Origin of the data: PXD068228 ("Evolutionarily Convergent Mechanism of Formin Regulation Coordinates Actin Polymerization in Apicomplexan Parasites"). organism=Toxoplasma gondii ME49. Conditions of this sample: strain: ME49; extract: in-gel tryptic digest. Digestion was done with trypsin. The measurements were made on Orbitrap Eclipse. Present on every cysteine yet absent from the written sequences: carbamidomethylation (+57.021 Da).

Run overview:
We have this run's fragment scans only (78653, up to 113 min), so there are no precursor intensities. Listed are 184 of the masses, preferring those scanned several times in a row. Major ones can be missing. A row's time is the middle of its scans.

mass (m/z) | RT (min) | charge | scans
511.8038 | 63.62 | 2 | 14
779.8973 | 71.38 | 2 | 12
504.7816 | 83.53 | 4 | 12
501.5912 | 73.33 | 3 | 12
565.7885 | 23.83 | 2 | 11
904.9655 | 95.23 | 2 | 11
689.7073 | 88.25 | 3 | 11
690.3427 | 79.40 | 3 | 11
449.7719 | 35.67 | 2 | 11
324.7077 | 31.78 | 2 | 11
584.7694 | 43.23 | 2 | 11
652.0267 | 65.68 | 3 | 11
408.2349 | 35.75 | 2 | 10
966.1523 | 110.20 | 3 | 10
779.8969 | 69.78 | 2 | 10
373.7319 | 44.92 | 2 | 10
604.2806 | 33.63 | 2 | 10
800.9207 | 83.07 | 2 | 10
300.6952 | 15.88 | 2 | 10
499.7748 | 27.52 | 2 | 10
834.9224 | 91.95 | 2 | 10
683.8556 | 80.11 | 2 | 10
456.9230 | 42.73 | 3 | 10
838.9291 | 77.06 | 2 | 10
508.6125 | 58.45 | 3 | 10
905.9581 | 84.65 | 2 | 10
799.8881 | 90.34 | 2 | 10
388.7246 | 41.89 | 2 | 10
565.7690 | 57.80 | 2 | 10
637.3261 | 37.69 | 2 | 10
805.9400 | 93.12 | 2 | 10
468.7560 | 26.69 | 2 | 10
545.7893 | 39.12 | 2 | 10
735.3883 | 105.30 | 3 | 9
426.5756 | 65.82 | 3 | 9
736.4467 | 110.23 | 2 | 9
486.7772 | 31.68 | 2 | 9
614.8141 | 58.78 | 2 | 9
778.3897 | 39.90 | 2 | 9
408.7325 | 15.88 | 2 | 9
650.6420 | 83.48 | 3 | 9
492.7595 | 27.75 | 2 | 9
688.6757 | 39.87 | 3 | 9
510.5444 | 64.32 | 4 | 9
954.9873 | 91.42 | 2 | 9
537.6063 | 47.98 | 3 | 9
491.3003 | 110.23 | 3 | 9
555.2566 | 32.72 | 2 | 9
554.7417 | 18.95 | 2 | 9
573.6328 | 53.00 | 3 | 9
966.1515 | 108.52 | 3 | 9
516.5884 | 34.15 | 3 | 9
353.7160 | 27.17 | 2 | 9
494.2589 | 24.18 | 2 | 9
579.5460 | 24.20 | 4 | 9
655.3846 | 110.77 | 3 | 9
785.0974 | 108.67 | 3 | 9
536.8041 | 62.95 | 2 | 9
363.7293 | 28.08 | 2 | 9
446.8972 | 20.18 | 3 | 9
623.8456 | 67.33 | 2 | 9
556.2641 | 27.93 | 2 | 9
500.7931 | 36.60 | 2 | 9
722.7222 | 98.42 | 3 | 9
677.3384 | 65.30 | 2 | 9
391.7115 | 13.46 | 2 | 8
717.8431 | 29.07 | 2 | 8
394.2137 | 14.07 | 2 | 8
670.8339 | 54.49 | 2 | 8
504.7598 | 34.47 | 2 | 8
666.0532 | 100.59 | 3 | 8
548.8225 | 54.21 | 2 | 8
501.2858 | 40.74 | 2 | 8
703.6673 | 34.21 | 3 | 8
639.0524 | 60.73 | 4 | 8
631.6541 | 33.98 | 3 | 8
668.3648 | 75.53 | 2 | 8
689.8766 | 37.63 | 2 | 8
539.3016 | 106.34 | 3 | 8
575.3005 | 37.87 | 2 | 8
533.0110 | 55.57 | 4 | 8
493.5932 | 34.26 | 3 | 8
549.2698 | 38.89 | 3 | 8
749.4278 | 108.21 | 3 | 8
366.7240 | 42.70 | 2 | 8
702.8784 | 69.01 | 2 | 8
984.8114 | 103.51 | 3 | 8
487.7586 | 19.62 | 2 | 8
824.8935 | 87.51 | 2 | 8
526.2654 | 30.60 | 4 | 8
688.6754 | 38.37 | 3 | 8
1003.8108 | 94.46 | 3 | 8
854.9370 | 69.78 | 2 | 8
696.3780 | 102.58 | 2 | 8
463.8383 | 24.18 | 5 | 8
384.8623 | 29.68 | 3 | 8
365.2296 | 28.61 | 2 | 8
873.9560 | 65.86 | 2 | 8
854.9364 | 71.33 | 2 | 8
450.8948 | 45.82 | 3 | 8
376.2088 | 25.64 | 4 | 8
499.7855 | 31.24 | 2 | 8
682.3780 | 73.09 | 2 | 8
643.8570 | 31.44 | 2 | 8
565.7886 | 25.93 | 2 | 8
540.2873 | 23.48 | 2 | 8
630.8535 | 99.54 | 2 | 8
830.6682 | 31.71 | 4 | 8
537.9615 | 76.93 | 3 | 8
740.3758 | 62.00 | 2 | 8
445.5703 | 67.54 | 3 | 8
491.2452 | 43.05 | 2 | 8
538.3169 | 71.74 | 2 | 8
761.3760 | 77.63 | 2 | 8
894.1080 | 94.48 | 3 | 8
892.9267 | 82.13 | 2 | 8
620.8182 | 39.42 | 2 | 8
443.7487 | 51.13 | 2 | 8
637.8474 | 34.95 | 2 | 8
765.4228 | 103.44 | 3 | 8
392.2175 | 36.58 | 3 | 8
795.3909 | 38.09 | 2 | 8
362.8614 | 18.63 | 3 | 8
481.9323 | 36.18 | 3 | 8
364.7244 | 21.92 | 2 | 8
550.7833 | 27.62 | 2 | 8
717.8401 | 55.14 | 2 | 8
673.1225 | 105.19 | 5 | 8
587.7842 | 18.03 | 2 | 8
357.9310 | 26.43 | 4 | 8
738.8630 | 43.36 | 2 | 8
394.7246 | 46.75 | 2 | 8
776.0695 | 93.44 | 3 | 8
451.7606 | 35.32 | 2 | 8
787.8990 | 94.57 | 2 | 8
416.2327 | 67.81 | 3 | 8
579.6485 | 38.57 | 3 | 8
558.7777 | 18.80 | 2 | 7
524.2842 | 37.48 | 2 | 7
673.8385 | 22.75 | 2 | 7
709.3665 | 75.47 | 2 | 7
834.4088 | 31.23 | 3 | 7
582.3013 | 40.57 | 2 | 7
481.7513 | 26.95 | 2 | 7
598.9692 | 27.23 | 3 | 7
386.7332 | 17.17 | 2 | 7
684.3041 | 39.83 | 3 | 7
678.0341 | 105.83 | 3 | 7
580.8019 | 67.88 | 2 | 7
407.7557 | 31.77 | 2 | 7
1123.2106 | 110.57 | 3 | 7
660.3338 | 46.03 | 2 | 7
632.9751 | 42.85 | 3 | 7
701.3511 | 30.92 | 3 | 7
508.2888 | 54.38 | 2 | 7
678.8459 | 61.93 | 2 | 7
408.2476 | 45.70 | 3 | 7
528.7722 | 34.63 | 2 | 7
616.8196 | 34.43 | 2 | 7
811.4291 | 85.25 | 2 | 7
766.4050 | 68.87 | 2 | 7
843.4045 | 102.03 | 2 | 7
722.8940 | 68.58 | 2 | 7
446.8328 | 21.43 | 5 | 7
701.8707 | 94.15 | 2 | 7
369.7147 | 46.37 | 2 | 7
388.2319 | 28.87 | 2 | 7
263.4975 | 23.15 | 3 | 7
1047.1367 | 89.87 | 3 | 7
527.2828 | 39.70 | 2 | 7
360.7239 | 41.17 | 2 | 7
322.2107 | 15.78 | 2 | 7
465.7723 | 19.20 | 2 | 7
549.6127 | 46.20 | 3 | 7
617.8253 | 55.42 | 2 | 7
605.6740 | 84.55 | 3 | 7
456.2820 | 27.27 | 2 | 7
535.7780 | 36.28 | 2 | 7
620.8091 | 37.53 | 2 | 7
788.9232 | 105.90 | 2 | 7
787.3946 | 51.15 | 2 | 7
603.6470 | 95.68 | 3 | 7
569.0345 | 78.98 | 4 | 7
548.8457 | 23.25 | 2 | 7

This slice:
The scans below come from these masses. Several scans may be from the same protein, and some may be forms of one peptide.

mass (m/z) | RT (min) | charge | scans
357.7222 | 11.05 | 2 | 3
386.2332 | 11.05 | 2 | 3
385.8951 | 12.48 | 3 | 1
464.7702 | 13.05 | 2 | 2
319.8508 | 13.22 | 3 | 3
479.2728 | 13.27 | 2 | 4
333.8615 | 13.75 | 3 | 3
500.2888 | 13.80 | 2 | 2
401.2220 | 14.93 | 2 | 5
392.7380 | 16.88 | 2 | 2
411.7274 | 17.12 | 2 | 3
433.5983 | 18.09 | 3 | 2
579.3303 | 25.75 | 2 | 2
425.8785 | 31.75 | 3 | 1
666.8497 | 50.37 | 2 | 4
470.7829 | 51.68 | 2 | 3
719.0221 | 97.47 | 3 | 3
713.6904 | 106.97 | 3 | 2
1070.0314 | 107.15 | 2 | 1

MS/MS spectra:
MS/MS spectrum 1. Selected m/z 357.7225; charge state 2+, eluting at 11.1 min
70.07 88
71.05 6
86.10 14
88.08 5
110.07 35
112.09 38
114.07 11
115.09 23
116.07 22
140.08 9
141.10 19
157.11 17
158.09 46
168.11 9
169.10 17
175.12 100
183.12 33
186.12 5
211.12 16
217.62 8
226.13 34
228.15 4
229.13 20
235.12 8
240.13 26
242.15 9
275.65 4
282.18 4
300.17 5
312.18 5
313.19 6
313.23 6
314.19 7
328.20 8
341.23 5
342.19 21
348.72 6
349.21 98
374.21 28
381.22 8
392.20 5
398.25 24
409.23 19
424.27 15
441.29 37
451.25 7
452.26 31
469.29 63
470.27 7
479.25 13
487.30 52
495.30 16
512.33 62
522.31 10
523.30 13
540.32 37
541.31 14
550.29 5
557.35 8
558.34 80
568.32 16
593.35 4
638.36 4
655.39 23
Best candidate: RALGAAR, probability 95%
From: Rhoptry protein ROP1 (TGRH88_049170, A0A7J6JXY5)
Peak assignments:
mz,ion
86.10,immonium L/I
112.09,immonium R-NH3
157.11,y1-H2O
158.09,y1-NH3
175.12,y1
211.12,b2-NH3
228.15,b2
229.13,y2-NH3
242.15,int ALG
300.17,y3-NH3
313.19,int ALGA
313.23,a3
341.23,b3
348.72,precursor-H2O^2
349.21,precursor-NH3^2
374.21,y4
381.22,b4-NH3
398.25,b4
441.29,a5
452.26,b5-NH3
469.29,b5
470.27,y5-NH3
487.30,y5
512.33,a6
523.30,b6-NH3
540.32,b6
541.31,y6-NH3
558.34,y6

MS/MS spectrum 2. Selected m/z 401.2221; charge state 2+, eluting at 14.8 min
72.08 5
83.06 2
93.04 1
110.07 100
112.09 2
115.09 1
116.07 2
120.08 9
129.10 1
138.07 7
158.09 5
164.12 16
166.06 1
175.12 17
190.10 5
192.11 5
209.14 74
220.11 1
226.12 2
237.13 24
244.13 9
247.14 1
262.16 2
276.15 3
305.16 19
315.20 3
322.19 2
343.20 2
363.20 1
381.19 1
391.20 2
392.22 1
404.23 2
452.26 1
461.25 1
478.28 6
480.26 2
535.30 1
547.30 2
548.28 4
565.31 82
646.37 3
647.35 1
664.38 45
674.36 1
Best candidate: HVSGVFR, probability 99%
From: Rhoptry protein ROP1 (TGRH88_049170, A0A7J6JXY5)
Peak assignments:
mz,ion
72.08,immonium V
110.07,immonium H
112.09,immonium R-NH3
120.08,immonium F
158.09,y1-NH3
175.12,y1
209.14,a2
226.12,int VSG-H2O
237.13,b2
244.13,int VSG
247.14,int VF
305.16,y2-NH3
322.19,y2
343.20,int VSGV
381.19,b4
391.20,int SGVF
392.22,precursor-H2O^2
404.23,y3-NH3
452.26,a5
461.25,y4-NH3
478.28,y4
480.26,b5
547.30,y5-H2O
548.28,y5-NH3
565.31,y5
646.37,y6-H2O
647.35,y6-NH3
664.38,y6

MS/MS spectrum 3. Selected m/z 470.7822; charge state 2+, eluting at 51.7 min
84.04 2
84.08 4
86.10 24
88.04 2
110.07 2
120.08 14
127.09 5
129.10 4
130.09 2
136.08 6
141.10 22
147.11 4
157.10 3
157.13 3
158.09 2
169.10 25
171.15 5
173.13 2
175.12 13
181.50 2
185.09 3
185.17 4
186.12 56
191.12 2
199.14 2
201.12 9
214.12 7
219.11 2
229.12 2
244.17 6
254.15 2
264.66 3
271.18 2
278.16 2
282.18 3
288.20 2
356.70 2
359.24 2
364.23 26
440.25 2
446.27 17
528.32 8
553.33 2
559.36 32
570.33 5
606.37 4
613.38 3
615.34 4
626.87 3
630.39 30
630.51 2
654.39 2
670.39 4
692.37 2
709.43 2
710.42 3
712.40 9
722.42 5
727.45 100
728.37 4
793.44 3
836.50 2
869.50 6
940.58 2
Best candidate: NVPALSALR, probability 99%
From: Uncharacterized protein (TGME49_306190, A0A125YVN5)
Peak assignments:
mz,ion
86.10,immonium L/I
141.10,int PA-CO
158.09,y1-NH3
169.10,int PA
173.13,int LS-CO
175.12,y1
186.12,a2
201.12,int LS
214.12,b2
271.18,y2-NH3
282.18,int PAL
288.20,y2
359.24,y3
364.23,y7^2
440.25,int PALSA
446.27,y4
559.36,y5
630.39,y6
709.43,y7-H2O
710.42,y7-NH3
727.45,y7

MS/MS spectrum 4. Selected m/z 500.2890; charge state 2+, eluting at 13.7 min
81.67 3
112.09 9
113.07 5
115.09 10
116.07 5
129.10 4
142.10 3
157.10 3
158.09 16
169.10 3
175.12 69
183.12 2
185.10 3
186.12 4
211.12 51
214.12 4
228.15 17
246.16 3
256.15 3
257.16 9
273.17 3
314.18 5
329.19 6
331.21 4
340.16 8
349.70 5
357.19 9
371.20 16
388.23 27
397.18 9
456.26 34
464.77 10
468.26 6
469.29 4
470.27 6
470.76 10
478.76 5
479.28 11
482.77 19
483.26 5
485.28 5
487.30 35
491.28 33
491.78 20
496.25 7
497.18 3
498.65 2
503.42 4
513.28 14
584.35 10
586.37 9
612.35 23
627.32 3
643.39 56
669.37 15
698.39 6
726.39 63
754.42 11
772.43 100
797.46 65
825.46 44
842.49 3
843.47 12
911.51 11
Best candidate: AREGVVGGVR, probability 99%
From: Rhoptry protein ROP1 (TGRH88_049170, A0A7J6JXY5)
Peak assignments:
mz,ion
112.09,immonium R-NH3
129.10,int GV-CO
157.10,int GV
158.09,y1-NH3
175.12,y1
211.12,b2-NH3
214.12,int VGG
228.15,b2
257.16,y2-NH3
314.18,y3-NH3
329.19,a3
331.21,y3
340.16,b3-NH3
357.19,b3
371.20,y4-NH3
388.23,y4
397.18,b4-NH3
456.26,y9-NH3^2
464.77,y9^2
470.27,y5-NH3
485.28,a5
487.30,y5
491.28,precursor-H2O^2
491.78,precursor-NH3^2
496.25,b5-NH3
513.28,b5
584.35,a6
586.37,y6
612.35,b6
643.39,y7
669.37,b7
698.39,a8
726.39,b8
754.42,y8-H2O
772.43,y8
797.46,a9
825.46,b9
911.51,y9-NH3

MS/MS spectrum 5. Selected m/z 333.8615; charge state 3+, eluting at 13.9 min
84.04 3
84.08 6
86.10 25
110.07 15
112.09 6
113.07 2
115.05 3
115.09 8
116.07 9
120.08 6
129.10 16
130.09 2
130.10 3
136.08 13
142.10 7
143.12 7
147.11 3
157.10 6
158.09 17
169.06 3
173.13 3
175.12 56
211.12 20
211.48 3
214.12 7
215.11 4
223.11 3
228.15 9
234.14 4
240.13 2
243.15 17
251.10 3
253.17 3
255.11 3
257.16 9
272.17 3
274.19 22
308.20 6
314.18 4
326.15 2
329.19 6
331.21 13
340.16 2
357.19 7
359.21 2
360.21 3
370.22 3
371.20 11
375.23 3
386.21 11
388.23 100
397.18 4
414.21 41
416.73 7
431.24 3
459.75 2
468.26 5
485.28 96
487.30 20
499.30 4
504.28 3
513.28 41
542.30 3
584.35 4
The same neutral mass as scan 4, at another charge and at about the same time. Recurring here: that scan's b2, b3, b5, y1, y3, y4 and y5.
Best candidate: AREGVVGGVR, probability 99%
From: Rhoptry protein ROP1 (TGRH88_049170, A0A7J6JXY5)
Peak assignments:
mz,ion
84.04,immonium E-H2O
112.09,immonium R-NH3
115.05,int GG
129.10,int GV-CO
157.10,int GV
158.09,y1-NH3
175.12,y1
211.12,b2-NH3
214.12,int VGG
228.15,b2
257.16,y2-NH3
274.19,y2
314.18,y3-NH3
329.19,a3
331.21,y3
340.16,b3-NH3
357.19,b3
370.22,y4-H2O
371.20,y4-NH3
386.21,a4
388.23,y4
397.18,b4-NH3
414.21,b4
485.28,a5
487.30,y5
513.28,b5

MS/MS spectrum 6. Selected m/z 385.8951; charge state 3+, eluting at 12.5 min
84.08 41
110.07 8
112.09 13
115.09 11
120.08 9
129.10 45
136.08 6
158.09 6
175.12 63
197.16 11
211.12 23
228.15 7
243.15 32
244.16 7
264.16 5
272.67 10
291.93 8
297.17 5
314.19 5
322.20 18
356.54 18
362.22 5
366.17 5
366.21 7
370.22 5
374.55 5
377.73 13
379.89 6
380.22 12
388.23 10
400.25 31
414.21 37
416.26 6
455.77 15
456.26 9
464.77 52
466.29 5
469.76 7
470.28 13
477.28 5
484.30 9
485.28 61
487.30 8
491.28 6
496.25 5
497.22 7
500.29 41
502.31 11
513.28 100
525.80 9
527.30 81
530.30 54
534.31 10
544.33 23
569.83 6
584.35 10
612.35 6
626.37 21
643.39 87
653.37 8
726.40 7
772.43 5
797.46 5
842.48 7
Compared with scan 4, this peptide measures about 156.10 Da heavier. Recurring here: that scan's b2, b5, b6, b8 and y1. Shifted by that mass: that scan's y4 to 544.33 (y5 here).
Best candidate: AREGVVGGVRR, probability 99%
From: Rhoptry protein ROP1 (TGRH88_049170, A0A7J6JXY5)
Peak assignments:
mz,ion
112.09,immonium R-NH3
158.09,y1-NH3
175.12,y1
211.12,b2-NH3
228.15,b2
244.16,y4^2
264.16,y5-NH3^2
272.67,y5^2
314.19,y2-NH3
322.20,y6^2
362.22,y10^3
370.22,int GGVR
379.89,precursor-H2O^3
380.22,precursor-NH3^3
400.25,y8^2
414.21,b4
455.77,y9-H2O^2
456.26,y9-NH3^2
464.77,y9^2
470.28,y4-NH3
485.28,a5
491.28,b10^2
496.25,b5-NH3
513.28,b5
527.30,y5-NH3
534.31,y10-NH3^2
544.33,y5
584.35,a6
612.35,b6
626.37,y6-NH3
726.40,b8

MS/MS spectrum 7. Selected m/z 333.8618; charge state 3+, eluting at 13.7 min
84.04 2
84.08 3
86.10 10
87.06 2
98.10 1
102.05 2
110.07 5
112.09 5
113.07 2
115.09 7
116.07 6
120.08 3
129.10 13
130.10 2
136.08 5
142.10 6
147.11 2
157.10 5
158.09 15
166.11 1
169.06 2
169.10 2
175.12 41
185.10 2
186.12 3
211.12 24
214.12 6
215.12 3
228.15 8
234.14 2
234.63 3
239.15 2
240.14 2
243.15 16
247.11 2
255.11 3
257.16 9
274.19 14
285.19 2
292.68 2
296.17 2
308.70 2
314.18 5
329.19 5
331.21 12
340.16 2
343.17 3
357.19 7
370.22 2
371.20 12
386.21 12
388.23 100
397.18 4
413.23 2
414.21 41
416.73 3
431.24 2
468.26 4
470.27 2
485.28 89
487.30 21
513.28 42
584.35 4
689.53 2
Same neutral mass as scan 4, in a different charge state and at about the same time. The peaks in common include that scan's b2, b3, b5, y1, y3, y4 and y5.
Best candidate: AREGVVGGVR, probability 99%
From: Rhoptry protein ROP1 (TGRH88_049170, A0A7J6JXY5)
Peak assignments:
mz,ion
84.04,immonium E-H2O
102.05,immonium E
112.09,immonium R-NH3
129.10,int GV-CO
157.10,int GV
158.09,y1-NH3
166.11,y3^2
175.12,y1
211.12,b2-NH3
214.12,int VGG
228.15,b2
257.16,y2-NH3
274.19,y2
314.18,y3-NH3
329.19,a3
331.21,y3
340.16,b3-NH3
343.17,int REG
357.19,b3
370.22,y4-H2O
371.20,y4-NH3
386.21,a4
388.23,y4
397.18,b4-NH3
414.21,b4
470.27,y5-NH3
485.28,a5
487.30,y5
513.28,b5

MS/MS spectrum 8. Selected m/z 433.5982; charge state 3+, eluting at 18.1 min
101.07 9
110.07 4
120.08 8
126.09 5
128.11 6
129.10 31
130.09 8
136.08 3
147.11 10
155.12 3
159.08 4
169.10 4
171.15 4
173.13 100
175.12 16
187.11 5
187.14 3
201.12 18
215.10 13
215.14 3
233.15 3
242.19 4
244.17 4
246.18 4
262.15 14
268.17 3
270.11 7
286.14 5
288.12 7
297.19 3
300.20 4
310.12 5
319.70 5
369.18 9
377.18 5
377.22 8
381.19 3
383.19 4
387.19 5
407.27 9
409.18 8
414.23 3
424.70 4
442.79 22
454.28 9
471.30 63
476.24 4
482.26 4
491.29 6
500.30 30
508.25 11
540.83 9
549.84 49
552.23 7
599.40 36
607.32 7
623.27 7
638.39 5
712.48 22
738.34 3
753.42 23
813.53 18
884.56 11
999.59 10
Best candidate: TVVDATLKPAKR, probability 99%
From: Uncharacterized protein (TGME49_306190, A0A125YVN5)
Peak assignments:
mz,ion
169.10,int PA
173.13,a2
175.12,y1
187.11,int VD-CO
187.14,int TL-CO
201.12,b2
215.10,int VD
215.14,int TL
242.19,int LK
270.11,int DAT-H2O
286.14,int VDA
288.12,int DAT
297.19,int KPA
300.20,y5^2
387.19,int VDAT
407.27,y7^2
442.79,y8^2
454.28,y4-NH3
471.30,y4
491.29,y9-H2O^2
500.30,y9^2
540.83,y10-H2O^2
549.84,y10^2
599.40,y5
712.48,y6
813.53,y7
884.56,y8
999.59,y9

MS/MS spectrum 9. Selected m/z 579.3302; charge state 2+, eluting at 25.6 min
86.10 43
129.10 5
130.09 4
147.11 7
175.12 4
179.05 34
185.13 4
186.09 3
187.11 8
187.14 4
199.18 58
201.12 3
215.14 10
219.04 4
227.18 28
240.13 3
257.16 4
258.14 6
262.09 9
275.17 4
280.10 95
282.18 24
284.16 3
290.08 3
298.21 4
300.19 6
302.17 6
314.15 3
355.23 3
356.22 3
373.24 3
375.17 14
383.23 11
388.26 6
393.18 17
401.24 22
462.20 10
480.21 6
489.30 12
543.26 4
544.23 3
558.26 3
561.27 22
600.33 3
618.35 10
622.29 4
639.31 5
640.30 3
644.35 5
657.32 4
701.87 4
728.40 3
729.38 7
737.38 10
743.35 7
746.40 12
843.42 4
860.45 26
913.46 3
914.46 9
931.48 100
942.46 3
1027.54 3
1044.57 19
Best candidate: ILANQETLQK, probability 99%
From: Uncharacterized protein (TGME49_306190, A0A125YVN5)
Peak assignments:
mz,ion
86.10,immonium L/I
129.10,y1-H2O
130.09,y1-NH3
147.11,y1
185.13,int LA
186.09,int AN
187.14,int TL-CO
199.18,a2
215.14,int TL
227.18,b2
257.16,y2-H2O
258.14,y2-NH3
275.17,y2
298.21,b3
314.15,int ANQ
388.26,y3
489.30,y4
600.33,y5-H2O
618.35,y5
728.40,y6-H2O
729.38,y6-NH3
746.40,y6
843.42,y7-NH3
860.45,y7
914.46,y8-NH3
931.48,y8
1027.54,y9-NH3
1044.57,y9

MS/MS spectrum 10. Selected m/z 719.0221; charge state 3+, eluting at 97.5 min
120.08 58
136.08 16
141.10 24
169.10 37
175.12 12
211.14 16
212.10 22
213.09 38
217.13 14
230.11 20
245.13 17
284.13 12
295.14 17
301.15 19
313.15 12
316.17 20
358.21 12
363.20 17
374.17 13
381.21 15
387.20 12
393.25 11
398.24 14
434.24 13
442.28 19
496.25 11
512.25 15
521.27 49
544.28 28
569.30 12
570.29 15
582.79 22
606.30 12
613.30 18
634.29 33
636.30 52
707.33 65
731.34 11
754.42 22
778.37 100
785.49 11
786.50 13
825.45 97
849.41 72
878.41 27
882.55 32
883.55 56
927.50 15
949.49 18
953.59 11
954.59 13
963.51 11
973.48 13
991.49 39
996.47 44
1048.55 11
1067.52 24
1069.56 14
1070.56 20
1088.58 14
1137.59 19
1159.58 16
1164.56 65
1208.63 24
Best candidate: SSQAM(ox)LPFLPAFAAADSASTR, probability 99%
From: Uncharacterized protein (TGME49_306190, A0A125YVN5)
Peak assignments:
mz,ion
120.08,immonium F
141.10,int PA-CO
169.10,int PA
175.12,y1
217.13,int PF-CO
245.13,int PF
316.17,int PAF
358.21,int LPF
363.20,y3
374.17,b4
387.20,int PAFA
434.24,y4
521.27,y5
570.29,b6-CH4SO
582.79,y12^2
606.30,a6
634.29,b6
636.30,y6
707.33,y7
731.34,b7
778.37,y8
849.41,y9
878.41,b8
927.50,b9-CH4SO
973.48,b9-H2O
991.49,b9
996.47,y10
1067.52,y11
1159.58,b11
1164.56,y12
Apparently also in the isolation window: LPPPPLSPNSSLAPPPVVVFK, charge 3, m/z 718.42; its peaks: b2 211.14, y3 393.25, y7 785.49, y8 882.55, y9 953.59

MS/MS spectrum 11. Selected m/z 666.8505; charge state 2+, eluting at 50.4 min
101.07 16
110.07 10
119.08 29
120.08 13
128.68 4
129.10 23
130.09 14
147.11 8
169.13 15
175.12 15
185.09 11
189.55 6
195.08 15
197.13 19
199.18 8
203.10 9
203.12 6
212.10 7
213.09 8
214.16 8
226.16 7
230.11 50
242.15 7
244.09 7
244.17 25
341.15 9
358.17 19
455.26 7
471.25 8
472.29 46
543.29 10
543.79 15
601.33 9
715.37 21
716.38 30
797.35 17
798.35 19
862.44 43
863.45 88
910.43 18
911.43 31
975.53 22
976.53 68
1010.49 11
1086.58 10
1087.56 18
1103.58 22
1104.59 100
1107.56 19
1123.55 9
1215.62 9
Best candidate: TQQLFNEPTVR, probability 99%
From: Uncharacterized protein (TGME49_306190, A0A125YVN5)
Peak assignments:
mz,ion
101.07,immonium Q
120.08,immonium F
175.12,y1
212.10,b2-H2O
213.09,b2-NH3
230.11,b2
341.15,b3-NH3
358.17,b3
455.26,y4-NH3
471.25,b4
472.29,y4
543.29,y9-H2O^2
601.33,y5
715.37,y6
862.44,y7
975.53,y8
1103.58,y9

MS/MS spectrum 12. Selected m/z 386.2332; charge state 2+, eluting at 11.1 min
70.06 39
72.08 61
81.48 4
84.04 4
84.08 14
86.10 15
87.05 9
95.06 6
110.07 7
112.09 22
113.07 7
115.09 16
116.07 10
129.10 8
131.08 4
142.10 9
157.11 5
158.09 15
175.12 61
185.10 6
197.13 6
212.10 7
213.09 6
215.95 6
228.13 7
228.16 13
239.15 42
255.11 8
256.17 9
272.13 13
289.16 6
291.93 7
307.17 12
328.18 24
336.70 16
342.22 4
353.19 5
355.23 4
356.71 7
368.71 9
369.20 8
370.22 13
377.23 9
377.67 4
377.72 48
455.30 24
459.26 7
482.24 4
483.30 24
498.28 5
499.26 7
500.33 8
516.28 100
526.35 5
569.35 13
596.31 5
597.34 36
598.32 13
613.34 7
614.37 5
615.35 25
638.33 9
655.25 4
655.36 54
Best candidate: VRGGLNR, probability 99%
From: Rhoptry protein ROP1 (TGRH88_049170, A0A7J6JXY5)
Peak assignments:
mz,ion
72.08,immonium V
86.10,immonium L/I
87.05,immonium N
112.09,immonium R-NH3
157.11,y1-H2O
158.09,y1-NH3
175.12,y1
228.13,int LN
239.15,b2-NH3
256.17,b2
272.13,y2-NH3
289.16,y2
328.18,y6-NH3^2
336.70,y6^2
342.22,a4
353.19,b4-NH3
370.22,b4
377.23,precursor-H2O^2
377.72,precursor-NH3^2
455.30,a5
459.26,y4
483.30,b5
499.26,y5-NH3
516.28,y5
569.35,a6
597.34,b6
655.36,y6-NH3

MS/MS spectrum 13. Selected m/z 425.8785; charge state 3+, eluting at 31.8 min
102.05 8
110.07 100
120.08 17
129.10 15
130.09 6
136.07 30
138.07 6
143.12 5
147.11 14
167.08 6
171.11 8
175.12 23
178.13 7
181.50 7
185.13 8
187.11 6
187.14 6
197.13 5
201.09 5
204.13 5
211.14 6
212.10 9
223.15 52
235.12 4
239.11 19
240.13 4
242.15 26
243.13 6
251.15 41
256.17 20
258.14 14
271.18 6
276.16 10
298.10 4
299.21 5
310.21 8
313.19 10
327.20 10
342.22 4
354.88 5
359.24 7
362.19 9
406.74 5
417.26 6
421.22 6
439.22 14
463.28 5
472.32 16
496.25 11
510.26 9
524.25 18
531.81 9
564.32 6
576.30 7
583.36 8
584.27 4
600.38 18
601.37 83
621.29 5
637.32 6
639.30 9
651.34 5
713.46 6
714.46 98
Best candidate: THADVLEAYEK, probability 99%
From: Uncharacterized protein (TGME49_306190, A0A125YVN5)
Peak assignments:
mz,ion
102.05,immonium E
110.07,immonium H
129.10,y1-H2O
130.09,y1-NH3
136.07,immonium Y
147.11,y1
239.11,b2
258.14,y2-H2O
276.16,y2
439.22,y3
496.25,a5
510.26,y4
524.25,b5
621.29,y5-H2O
637.32,b6
639.30,y5

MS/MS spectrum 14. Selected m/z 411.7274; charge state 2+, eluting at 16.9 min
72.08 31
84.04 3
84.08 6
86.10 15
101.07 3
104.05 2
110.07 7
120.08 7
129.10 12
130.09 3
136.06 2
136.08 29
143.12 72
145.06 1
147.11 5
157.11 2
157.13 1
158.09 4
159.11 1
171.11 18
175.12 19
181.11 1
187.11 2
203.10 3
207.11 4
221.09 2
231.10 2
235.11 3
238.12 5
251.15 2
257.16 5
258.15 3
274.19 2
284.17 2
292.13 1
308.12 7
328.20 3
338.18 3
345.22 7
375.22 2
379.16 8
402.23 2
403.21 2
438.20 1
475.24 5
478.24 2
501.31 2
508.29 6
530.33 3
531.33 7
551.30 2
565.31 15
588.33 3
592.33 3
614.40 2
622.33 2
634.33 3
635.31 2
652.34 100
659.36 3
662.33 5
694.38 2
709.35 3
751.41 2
Best candidate: AVSGYAVR, probability 99%
From: Uncharacterized protein (TGME49_306190, A0A125YVN5)
Peak assignments:
mz,ion
72.08,immonium V
136.08,immonium Y
143.12,a2
145.06,int SG
157.11,y1-H2O
158.09,y1-NH3
159.11,int VS-CO
171.11,b2
175.12,y1
187.11,int VS
207.11,int YA-CO
221.09,int GY
235.11,int YA
257.16,y2-NH3
258.15,b3
274.19,y2
292.13,int GYA
308.12,int SGY
328.20,y3-NH3
345.22,y3
379.16,int SGYA
403.21,precursor-NH3^2
508.29,y4
565.31,y5
634.33,y6-H2O
635.31,y6-NH3
652.34,y6
751.41,y7

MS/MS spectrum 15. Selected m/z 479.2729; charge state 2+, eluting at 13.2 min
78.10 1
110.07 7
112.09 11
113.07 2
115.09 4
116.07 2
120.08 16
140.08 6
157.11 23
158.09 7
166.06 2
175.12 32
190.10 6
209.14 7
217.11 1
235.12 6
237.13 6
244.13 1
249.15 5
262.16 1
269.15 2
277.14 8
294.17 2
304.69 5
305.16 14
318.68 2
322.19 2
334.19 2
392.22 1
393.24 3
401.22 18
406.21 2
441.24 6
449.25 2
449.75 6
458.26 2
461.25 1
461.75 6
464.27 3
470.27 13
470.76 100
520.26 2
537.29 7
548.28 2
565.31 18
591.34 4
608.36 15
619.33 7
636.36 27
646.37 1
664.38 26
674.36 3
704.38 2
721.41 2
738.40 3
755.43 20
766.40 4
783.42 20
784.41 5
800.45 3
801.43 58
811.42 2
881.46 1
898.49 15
Compared with scan 2, the neutral mass is about 156.10 Da heavier. Recurring here: scan 2's y1, y2, y5 and y6. Shifted by that mass: scan 2's b2 to 393.24 (b3 here), b4 to 537.29 (b5 here), b5 to 636.36 (b6 here).
Best candidate: RHVSGVFR, probability 99%
From: Rhoptry protein ROP1 (TGRH88_049170, A0A7J6JXY5)
Peak assignments:
mz,ion
110.07,immonium H
112.09,immonium R-NH3
120.08,immonium F
157.11,y1-H2O
158.09,y1-NH3
175.12,y1
209.14,int HV-CO
237.13,int HV
244.13,int VSG
269.15,b5^2
277.14,b2-NH3
294.17,b2
305.16,y2-NH3
318.68,b6^2
322.19,y2
392.22,b7^2
393.24,b3
401.22,y7^2
461.25,y4-NH3
470.27,precursor-H2O^2
470.76,precursor-NH3^2
520.26,b5-NH3
537.29,b5
548.28,y5-NH3
565.31,y5
608.36,a6
619.33,b6-NH3
636.36,b6
646.37,y6-H2O
664.38,y6
755.43,a7
766.40,b7-NH3
783.42,b7
784.41,y7-NH3
801.43,y7

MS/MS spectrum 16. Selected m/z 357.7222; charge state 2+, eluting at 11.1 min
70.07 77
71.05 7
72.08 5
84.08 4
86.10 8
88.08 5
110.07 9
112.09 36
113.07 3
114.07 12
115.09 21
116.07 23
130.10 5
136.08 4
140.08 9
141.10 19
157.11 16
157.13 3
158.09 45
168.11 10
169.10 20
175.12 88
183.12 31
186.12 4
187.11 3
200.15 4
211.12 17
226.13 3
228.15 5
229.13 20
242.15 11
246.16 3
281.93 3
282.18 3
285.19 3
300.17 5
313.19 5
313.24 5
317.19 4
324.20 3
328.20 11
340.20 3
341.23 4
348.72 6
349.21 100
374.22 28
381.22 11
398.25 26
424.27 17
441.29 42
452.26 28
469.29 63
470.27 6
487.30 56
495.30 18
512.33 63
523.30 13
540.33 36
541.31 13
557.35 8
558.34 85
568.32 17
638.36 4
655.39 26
The same precursor as scan 1 and at about the same time. Shared peaks include that scan's b3, b4, b5, b6, y1, y4, y5 and y6.
Best candidate: RALGAAR, probability 95%
From: Rhoptry protein ROP1 (TGRH88_049170, A0A7J6JXY5)
Peak assignments:
mz,ion
86.10,immonium L/I
112.09,immonium R-NH3
157.11,y1-H2O
158.09,y1-NH3
175.12,y1
200.15,a2
211.12,b2-NH3
228.15,b2
229.13,y2-NH3
242.15,int ALG
246.16,y2
300.17,y3-NH3
313.19,int ALGA
313.24,a3
317.19,y3
324.20,b3-NH3
341.23,b3
348.72,precursor-H2O^2
349.21,precursor-NH3^2
374.22,y4
381.22,b4-NH3
398.25,b4
441.29,a5
452.26,b5-NH3
469.29,b5
470.27,y5-NH3
487.30,y5
512.33,a6
523.30,b6-NH3
540.33,b6
541.31,y6-NH3
558.34,y6

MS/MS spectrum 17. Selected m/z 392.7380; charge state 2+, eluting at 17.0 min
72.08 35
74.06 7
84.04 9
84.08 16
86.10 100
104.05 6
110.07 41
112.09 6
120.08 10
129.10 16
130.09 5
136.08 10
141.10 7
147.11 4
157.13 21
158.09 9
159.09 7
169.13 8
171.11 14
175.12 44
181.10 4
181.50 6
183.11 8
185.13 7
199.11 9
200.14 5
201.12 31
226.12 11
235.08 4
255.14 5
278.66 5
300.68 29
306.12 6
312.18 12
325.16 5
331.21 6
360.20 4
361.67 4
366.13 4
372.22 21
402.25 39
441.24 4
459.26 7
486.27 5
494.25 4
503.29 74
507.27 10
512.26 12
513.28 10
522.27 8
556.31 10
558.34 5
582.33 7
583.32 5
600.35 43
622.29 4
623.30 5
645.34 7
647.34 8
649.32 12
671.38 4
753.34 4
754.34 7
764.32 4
Best candidate: LAPTAGVR, probability 99%
From: Uncharacterized protein (TGME49_306190, A0A125YVN5)
Peak assignments:
mz,ion
72.08,immonium V
74.06,immonium T
86.10,immonium L/I
112.09,immonium R-NH3
157.13,a2
158.09,y1-NH3
171.11,int PT-CO
175.12,y1
181.10,int PT-H2O
185.13,b2
199.11,int PT
300.68,y6^2
331.21,y3
402.25,y4
486.27,y5-NH3
503.29,y5
582.33,y6-H2O
583.32,y6-NH3
600.35,y6
671.38,y7

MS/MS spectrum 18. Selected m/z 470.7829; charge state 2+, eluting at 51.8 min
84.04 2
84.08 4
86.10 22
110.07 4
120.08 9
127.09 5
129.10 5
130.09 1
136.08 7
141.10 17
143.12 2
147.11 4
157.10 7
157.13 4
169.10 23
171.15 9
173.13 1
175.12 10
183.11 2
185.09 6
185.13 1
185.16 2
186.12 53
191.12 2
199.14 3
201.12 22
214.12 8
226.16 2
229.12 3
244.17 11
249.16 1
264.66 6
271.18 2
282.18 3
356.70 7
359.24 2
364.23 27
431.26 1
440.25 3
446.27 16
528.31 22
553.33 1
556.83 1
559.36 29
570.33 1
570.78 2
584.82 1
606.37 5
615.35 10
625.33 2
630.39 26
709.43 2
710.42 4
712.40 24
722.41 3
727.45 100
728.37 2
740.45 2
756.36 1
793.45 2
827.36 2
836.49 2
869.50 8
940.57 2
Same precursor as scan 3 and at about the same time. Shared peaks include scan 3's b2, y1, y3, y4, y5, y6, y7 and y7^2.
Best candidate: NVPALSALR, probability 99%
From: Uncharacterized protein (TGME49_306190, A0A125YVN5)
Peak assignments:
mz,ion
86.10,immonium L/I
141.10,int PA-CO
157.13,int AL-CO
169.10,int PA
173.13,int LS-CO
175.12,y1
183.11,int LS-H2O
185.13,int AL
186.12,a2
201.12,int LS
214.12,b2
271.18,y2-NH3
282.18,int PAL
359.24,y3
364.23,y7^2
440.25,int PALSA
446.27,y4
559.36,y5
630.39,y6
709.43,y7-H2O
710.42,y7-NH3
727.45,y7

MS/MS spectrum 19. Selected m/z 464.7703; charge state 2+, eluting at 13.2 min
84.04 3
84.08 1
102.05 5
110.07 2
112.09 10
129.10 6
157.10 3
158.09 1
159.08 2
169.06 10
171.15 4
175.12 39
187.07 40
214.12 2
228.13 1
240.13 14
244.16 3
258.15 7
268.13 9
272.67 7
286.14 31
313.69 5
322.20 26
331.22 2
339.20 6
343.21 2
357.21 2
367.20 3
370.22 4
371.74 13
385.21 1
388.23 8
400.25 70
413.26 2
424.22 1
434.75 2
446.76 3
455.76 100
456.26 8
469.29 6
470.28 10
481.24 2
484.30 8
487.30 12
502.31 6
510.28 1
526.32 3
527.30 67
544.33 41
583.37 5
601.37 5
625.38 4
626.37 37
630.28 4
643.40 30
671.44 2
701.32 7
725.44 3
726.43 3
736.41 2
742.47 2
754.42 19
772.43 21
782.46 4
Against scan 6, this peptide measures about 227.14 Da lighter. The peaks in common include that scan's y1, y4^2, y5, y5^2, y6^2 and y8^2. Shifted by that mass: that scan's b4 to 187.07 (b2 here), b5 to 286.14 (b3 here), b6 to 385.21 (b4 here).
Best candidate: EGVVGGVRR, probability 99%
From: Rhoptry protein ROP1 (TGRH88_049170, A0A7J6JXY5)
Peak assignments:
mz,ion
84.04,immonium E-H2O
102.05,a1
112.09,immonium R-NH3
129.10,int GV-CO
157.10,int GV
158.09,y1-NH3
159.08,a2
169.06,b2-H2O
175.12,y1
187.07,b2
214.12,int VGG
244.16,y4^2
258.15,a3
268.13,b3-H2O
272.67,y5^2
286.14,b3
313.69,y6-NH3^2
322.20,y6^2
357.21,a4
367.20,b4-H2O
370.22,int GGVR
371.74,y7^2
385.21,b4
400.25,y8^2
413.26,y3-NH3
424.22,b5-H2O
455.76,precursor-H2O^2
456.26,precursor-NH3^2
470.28,y4-NH3
481.24,b6-H2O
527.30,y5-NH3
544.33,y5
626.37,y6-NH3
643.40,y6
725.44,y7-NH3
726.43,a8
736.41,b8-H2O
742.47,y7
754.42,b8
782.46,y8-NH3
Apparently also in the isolation window: AGVAGDDAPR, charge 2, m/z 464.73; its peaks: b3 228.13, y3 343.21, y6 630.28, y7 701.32

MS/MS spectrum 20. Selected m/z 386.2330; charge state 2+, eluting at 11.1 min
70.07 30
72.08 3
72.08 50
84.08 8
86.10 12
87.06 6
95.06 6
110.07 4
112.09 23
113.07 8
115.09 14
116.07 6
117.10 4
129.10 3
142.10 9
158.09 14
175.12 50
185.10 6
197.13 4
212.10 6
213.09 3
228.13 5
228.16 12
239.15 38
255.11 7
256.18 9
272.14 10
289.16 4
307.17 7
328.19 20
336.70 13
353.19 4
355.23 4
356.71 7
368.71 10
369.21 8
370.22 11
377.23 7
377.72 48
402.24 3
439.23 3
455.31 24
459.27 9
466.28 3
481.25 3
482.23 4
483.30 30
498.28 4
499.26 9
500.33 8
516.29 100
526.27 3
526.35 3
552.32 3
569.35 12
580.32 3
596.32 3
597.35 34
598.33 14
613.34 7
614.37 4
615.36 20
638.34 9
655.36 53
The same precursor as scan 12 and at about the same time. Shared peaks include scan 12's b4, b5, b6, y1, y2, y4, y5 and y6^2.
Best candidate: VRGGLNR, probability 99%
From: Rhoptry protein ROP1 (TGRH88_049170, A0A7J6JXY5)
Peak assignments:
mz,ion
72.08,immonium V
86.10,immonium L/I
87.06,immonium N
112.09,immonium R-NH3
158.09,y1-NH3
175.12,y1
228.13,int LN
239.15,b2-NH3
256.18,b2
272.14,y2-NH3
289.16,y2
328.19,y6-NH3^2
336.70,y6^2
353.19,b4-NH3
370.22,b4
377.23,precursor-H2O^2
377.72,precursor-NH3^2
402.24,y3
455.31,a5
459.27,y4
466.28,b5-NH3
483.30,b5
499.26,y5-NH3
516.29,y5
569.35,a6
580.32,b6-NH3
597.35,b6
655.36,y6-NH3

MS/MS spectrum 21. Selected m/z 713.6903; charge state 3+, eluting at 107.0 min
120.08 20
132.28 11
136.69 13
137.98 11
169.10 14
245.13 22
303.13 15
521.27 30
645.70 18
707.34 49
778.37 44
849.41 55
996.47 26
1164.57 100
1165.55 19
Against scan 10, the neutral mass is about 16.00 Da lighter. Recurring here: scan 10's y5, y7, y8, y9, y10 and y12.
Best candidate: SSQAMLPFLPAFAAADSASTR, probability 90%
From: Uncharacterized protein (TGME49_306190, A0A125YVN5)
Peak assignments:
mz,ion
120.08,immonium F
169.10,int PA
245.13,int PF
303.13,b3
521.27,y5
707.34,y7
778.37,y8
849.41,y9
996.47,y10
1164.57,y12

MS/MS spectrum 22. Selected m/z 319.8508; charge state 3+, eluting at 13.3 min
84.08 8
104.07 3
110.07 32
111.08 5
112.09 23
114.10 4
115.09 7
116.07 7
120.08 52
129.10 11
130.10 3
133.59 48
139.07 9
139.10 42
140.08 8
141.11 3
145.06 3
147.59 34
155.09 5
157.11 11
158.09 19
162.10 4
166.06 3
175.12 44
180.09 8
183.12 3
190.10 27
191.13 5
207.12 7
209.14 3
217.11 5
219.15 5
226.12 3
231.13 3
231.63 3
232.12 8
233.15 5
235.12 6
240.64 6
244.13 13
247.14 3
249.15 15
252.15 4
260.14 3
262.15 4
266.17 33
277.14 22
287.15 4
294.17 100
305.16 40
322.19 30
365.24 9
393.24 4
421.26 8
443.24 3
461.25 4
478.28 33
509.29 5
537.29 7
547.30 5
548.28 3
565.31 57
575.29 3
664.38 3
Same neutral mass as scan 15, at another charge and at about the same time. The peaks in common include scan 15's b2, b3, b5, y1, y2, y5 and y6.
Best candidate: RHVSGVFR, probability 99%
From: Rhoptry protein ROP1 (TGRH88_049170, A0A7J6JXY5)
Peak assignments:
mz,ion
110.07,immonium H
112.09,immonium R-NH3
120.08,immonium F
139.07,b2-NH3^2
145.06,int SG
147.59,b2^2
157.11,y1-H2O
158.09,y1-NH3
175.12,y1
219.15,int VF-CO
226.12,int VSG-H2O
231.63,b4-H2O^2
240.64,b4^2
244.13,int VSG
247.14,int VF
260.14,b5-H2O^2
266.17,a2
277.14,b2-NH3
294.17,b2
305.16,y2-NH3
322.19,y2
365.24,a3
393.24,b3
421.26,y3
461.25,y4-NH3
478.28,y4
509.29,a5
537.29,b5
547.30,y5-H2O
548.28,y5-NH3
565.31,y5
664.38,y6

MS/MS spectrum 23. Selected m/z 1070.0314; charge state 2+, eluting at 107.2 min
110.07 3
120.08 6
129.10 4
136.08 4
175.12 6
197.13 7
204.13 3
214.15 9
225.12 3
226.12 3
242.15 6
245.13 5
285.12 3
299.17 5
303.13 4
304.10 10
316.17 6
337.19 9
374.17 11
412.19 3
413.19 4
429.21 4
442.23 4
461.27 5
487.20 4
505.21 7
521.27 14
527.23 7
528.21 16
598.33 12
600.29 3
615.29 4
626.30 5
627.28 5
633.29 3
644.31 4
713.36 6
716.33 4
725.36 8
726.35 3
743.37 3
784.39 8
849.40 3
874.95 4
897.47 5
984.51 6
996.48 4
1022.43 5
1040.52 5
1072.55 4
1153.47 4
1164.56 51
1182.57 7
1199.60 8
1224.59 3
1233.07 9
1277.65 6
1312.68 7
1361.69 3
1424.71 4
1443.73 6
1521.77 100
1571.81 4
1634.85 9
The same neutral mass as scan 21, at another charge and at about the same time. The peaks in common include that scan's b3, y5, y9, y10 and y12.
Best candidate: SSQAMLPFLPAFAAADSASTR, probability 99%
From: Uncharacterized protein (TGME49_306190, A0A125YVN5)
Peak assignments:
mz,ion
120.08,immonium F
175.12,y1
245.13,int PF
285.12,b3-H2O
303.13,b3
316.17,int AML
374.17,b4
487.20,b5-H2O
505.21,b5
521.27,y5
600.29,b6-H2O
849.40,y9
996.48,y10
1072.55,b10
1164.56,y12
1277.65,y13
1361.69,b13
1424.71,y14
1521.77,y15
1634.85,y16

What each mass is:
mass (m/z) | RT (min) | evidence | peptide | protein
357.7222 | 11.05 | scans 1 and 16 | RALGAAR | Rhoptry protein ROP1 (A0A7J6JXY5)
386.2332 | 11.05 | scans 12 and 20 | VRGGLNR | Rhoptry protein ROP1 (A0A7J6JXY5)
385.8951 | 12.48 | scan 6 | AREGVVGGVRR | Rhoptry protein ROP1 (A0A7J6JXY5)
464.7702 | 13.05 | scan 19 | EGVVGGVRR | Rhoptry protein ROP1 (A0A7J6JXY5)
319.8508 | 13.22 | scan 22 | RHVSGVFR | Rhoptry protein ROP1 (A0A7J6JXY5)
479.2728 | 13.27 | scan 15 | RHVSGVFR | Rhoptry protein ROP1 (A0A7J6JXY5)
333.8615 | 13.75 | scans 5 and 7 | AREGVVGGVR | Rhoptry protein ROP1 (A0A7J6JXY5)
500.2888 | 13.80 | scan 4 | AREGVVGGVR | Rhoptry protein ROP1 (A0A7J6JXY5)
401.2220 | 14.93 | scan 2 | HVSGVFR | Rhoptry protein ROP1 (A0A7J6JXY5)
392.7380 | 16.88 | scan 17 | LAPTAGVR | Uncharacterized protein (A0A125YVN5)
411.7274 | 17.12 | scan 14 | AVSGYAVR | Uncharacterized protein (A0A125YVN5)
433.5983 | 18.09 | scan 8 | TVVDATLKPAKR | Uncharacterized protein (A0A125YVN5)
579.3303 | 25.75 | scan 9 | ILANQETLQK | Uncharacterized protein (A0A125YVN5)
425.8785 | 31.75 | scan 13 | THADVLEAYEK | Uncharacterized protein (A0A125YVN5)
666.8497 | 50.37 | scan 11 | TQQLFNEPTVR | Uncharacterized protein (A0A125YVN5)
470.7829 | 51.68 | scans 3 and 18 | NVPALSALR | Uncharacterized protein (A0A125YVN5)
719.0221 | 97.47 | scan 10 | SSQAM(ox)LPFLPAFAAADSASTR | Uncharacterized protein (A0A125YVN5)
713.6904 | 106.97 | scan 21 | SSQAMLPFLPAFAAADSASTR | Uncharacterized protein (A0A125YVN5)
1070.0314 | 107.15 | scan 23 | SSQAMLPFLPAFAAADSASTR | Uncharacterized protein (A0A125YVN5)

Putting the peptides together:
- Scans 1, 2, 4, 5, 6, 7, 12, 15, 16, 19, 20 and 22: 7 peptides of Rhoptry protein ROP1 (TGRH88_049170, A0A7J6JXY5). These scans cover residues 284-290, 298-305, 307-313 and 325-335 of its 424 residues.
- Scans 3, 8, 9, 10, 11, 13, 14, 17, 18, 21 and 23: 8 peptides of Uncharacterized protein (TGME49_306190, A0A125YVN5). These scans cover residues 83-92, 101-111, 128-138, 206-214, 218-238, 309-316, 322-333 and 398-405 of its 469 residues.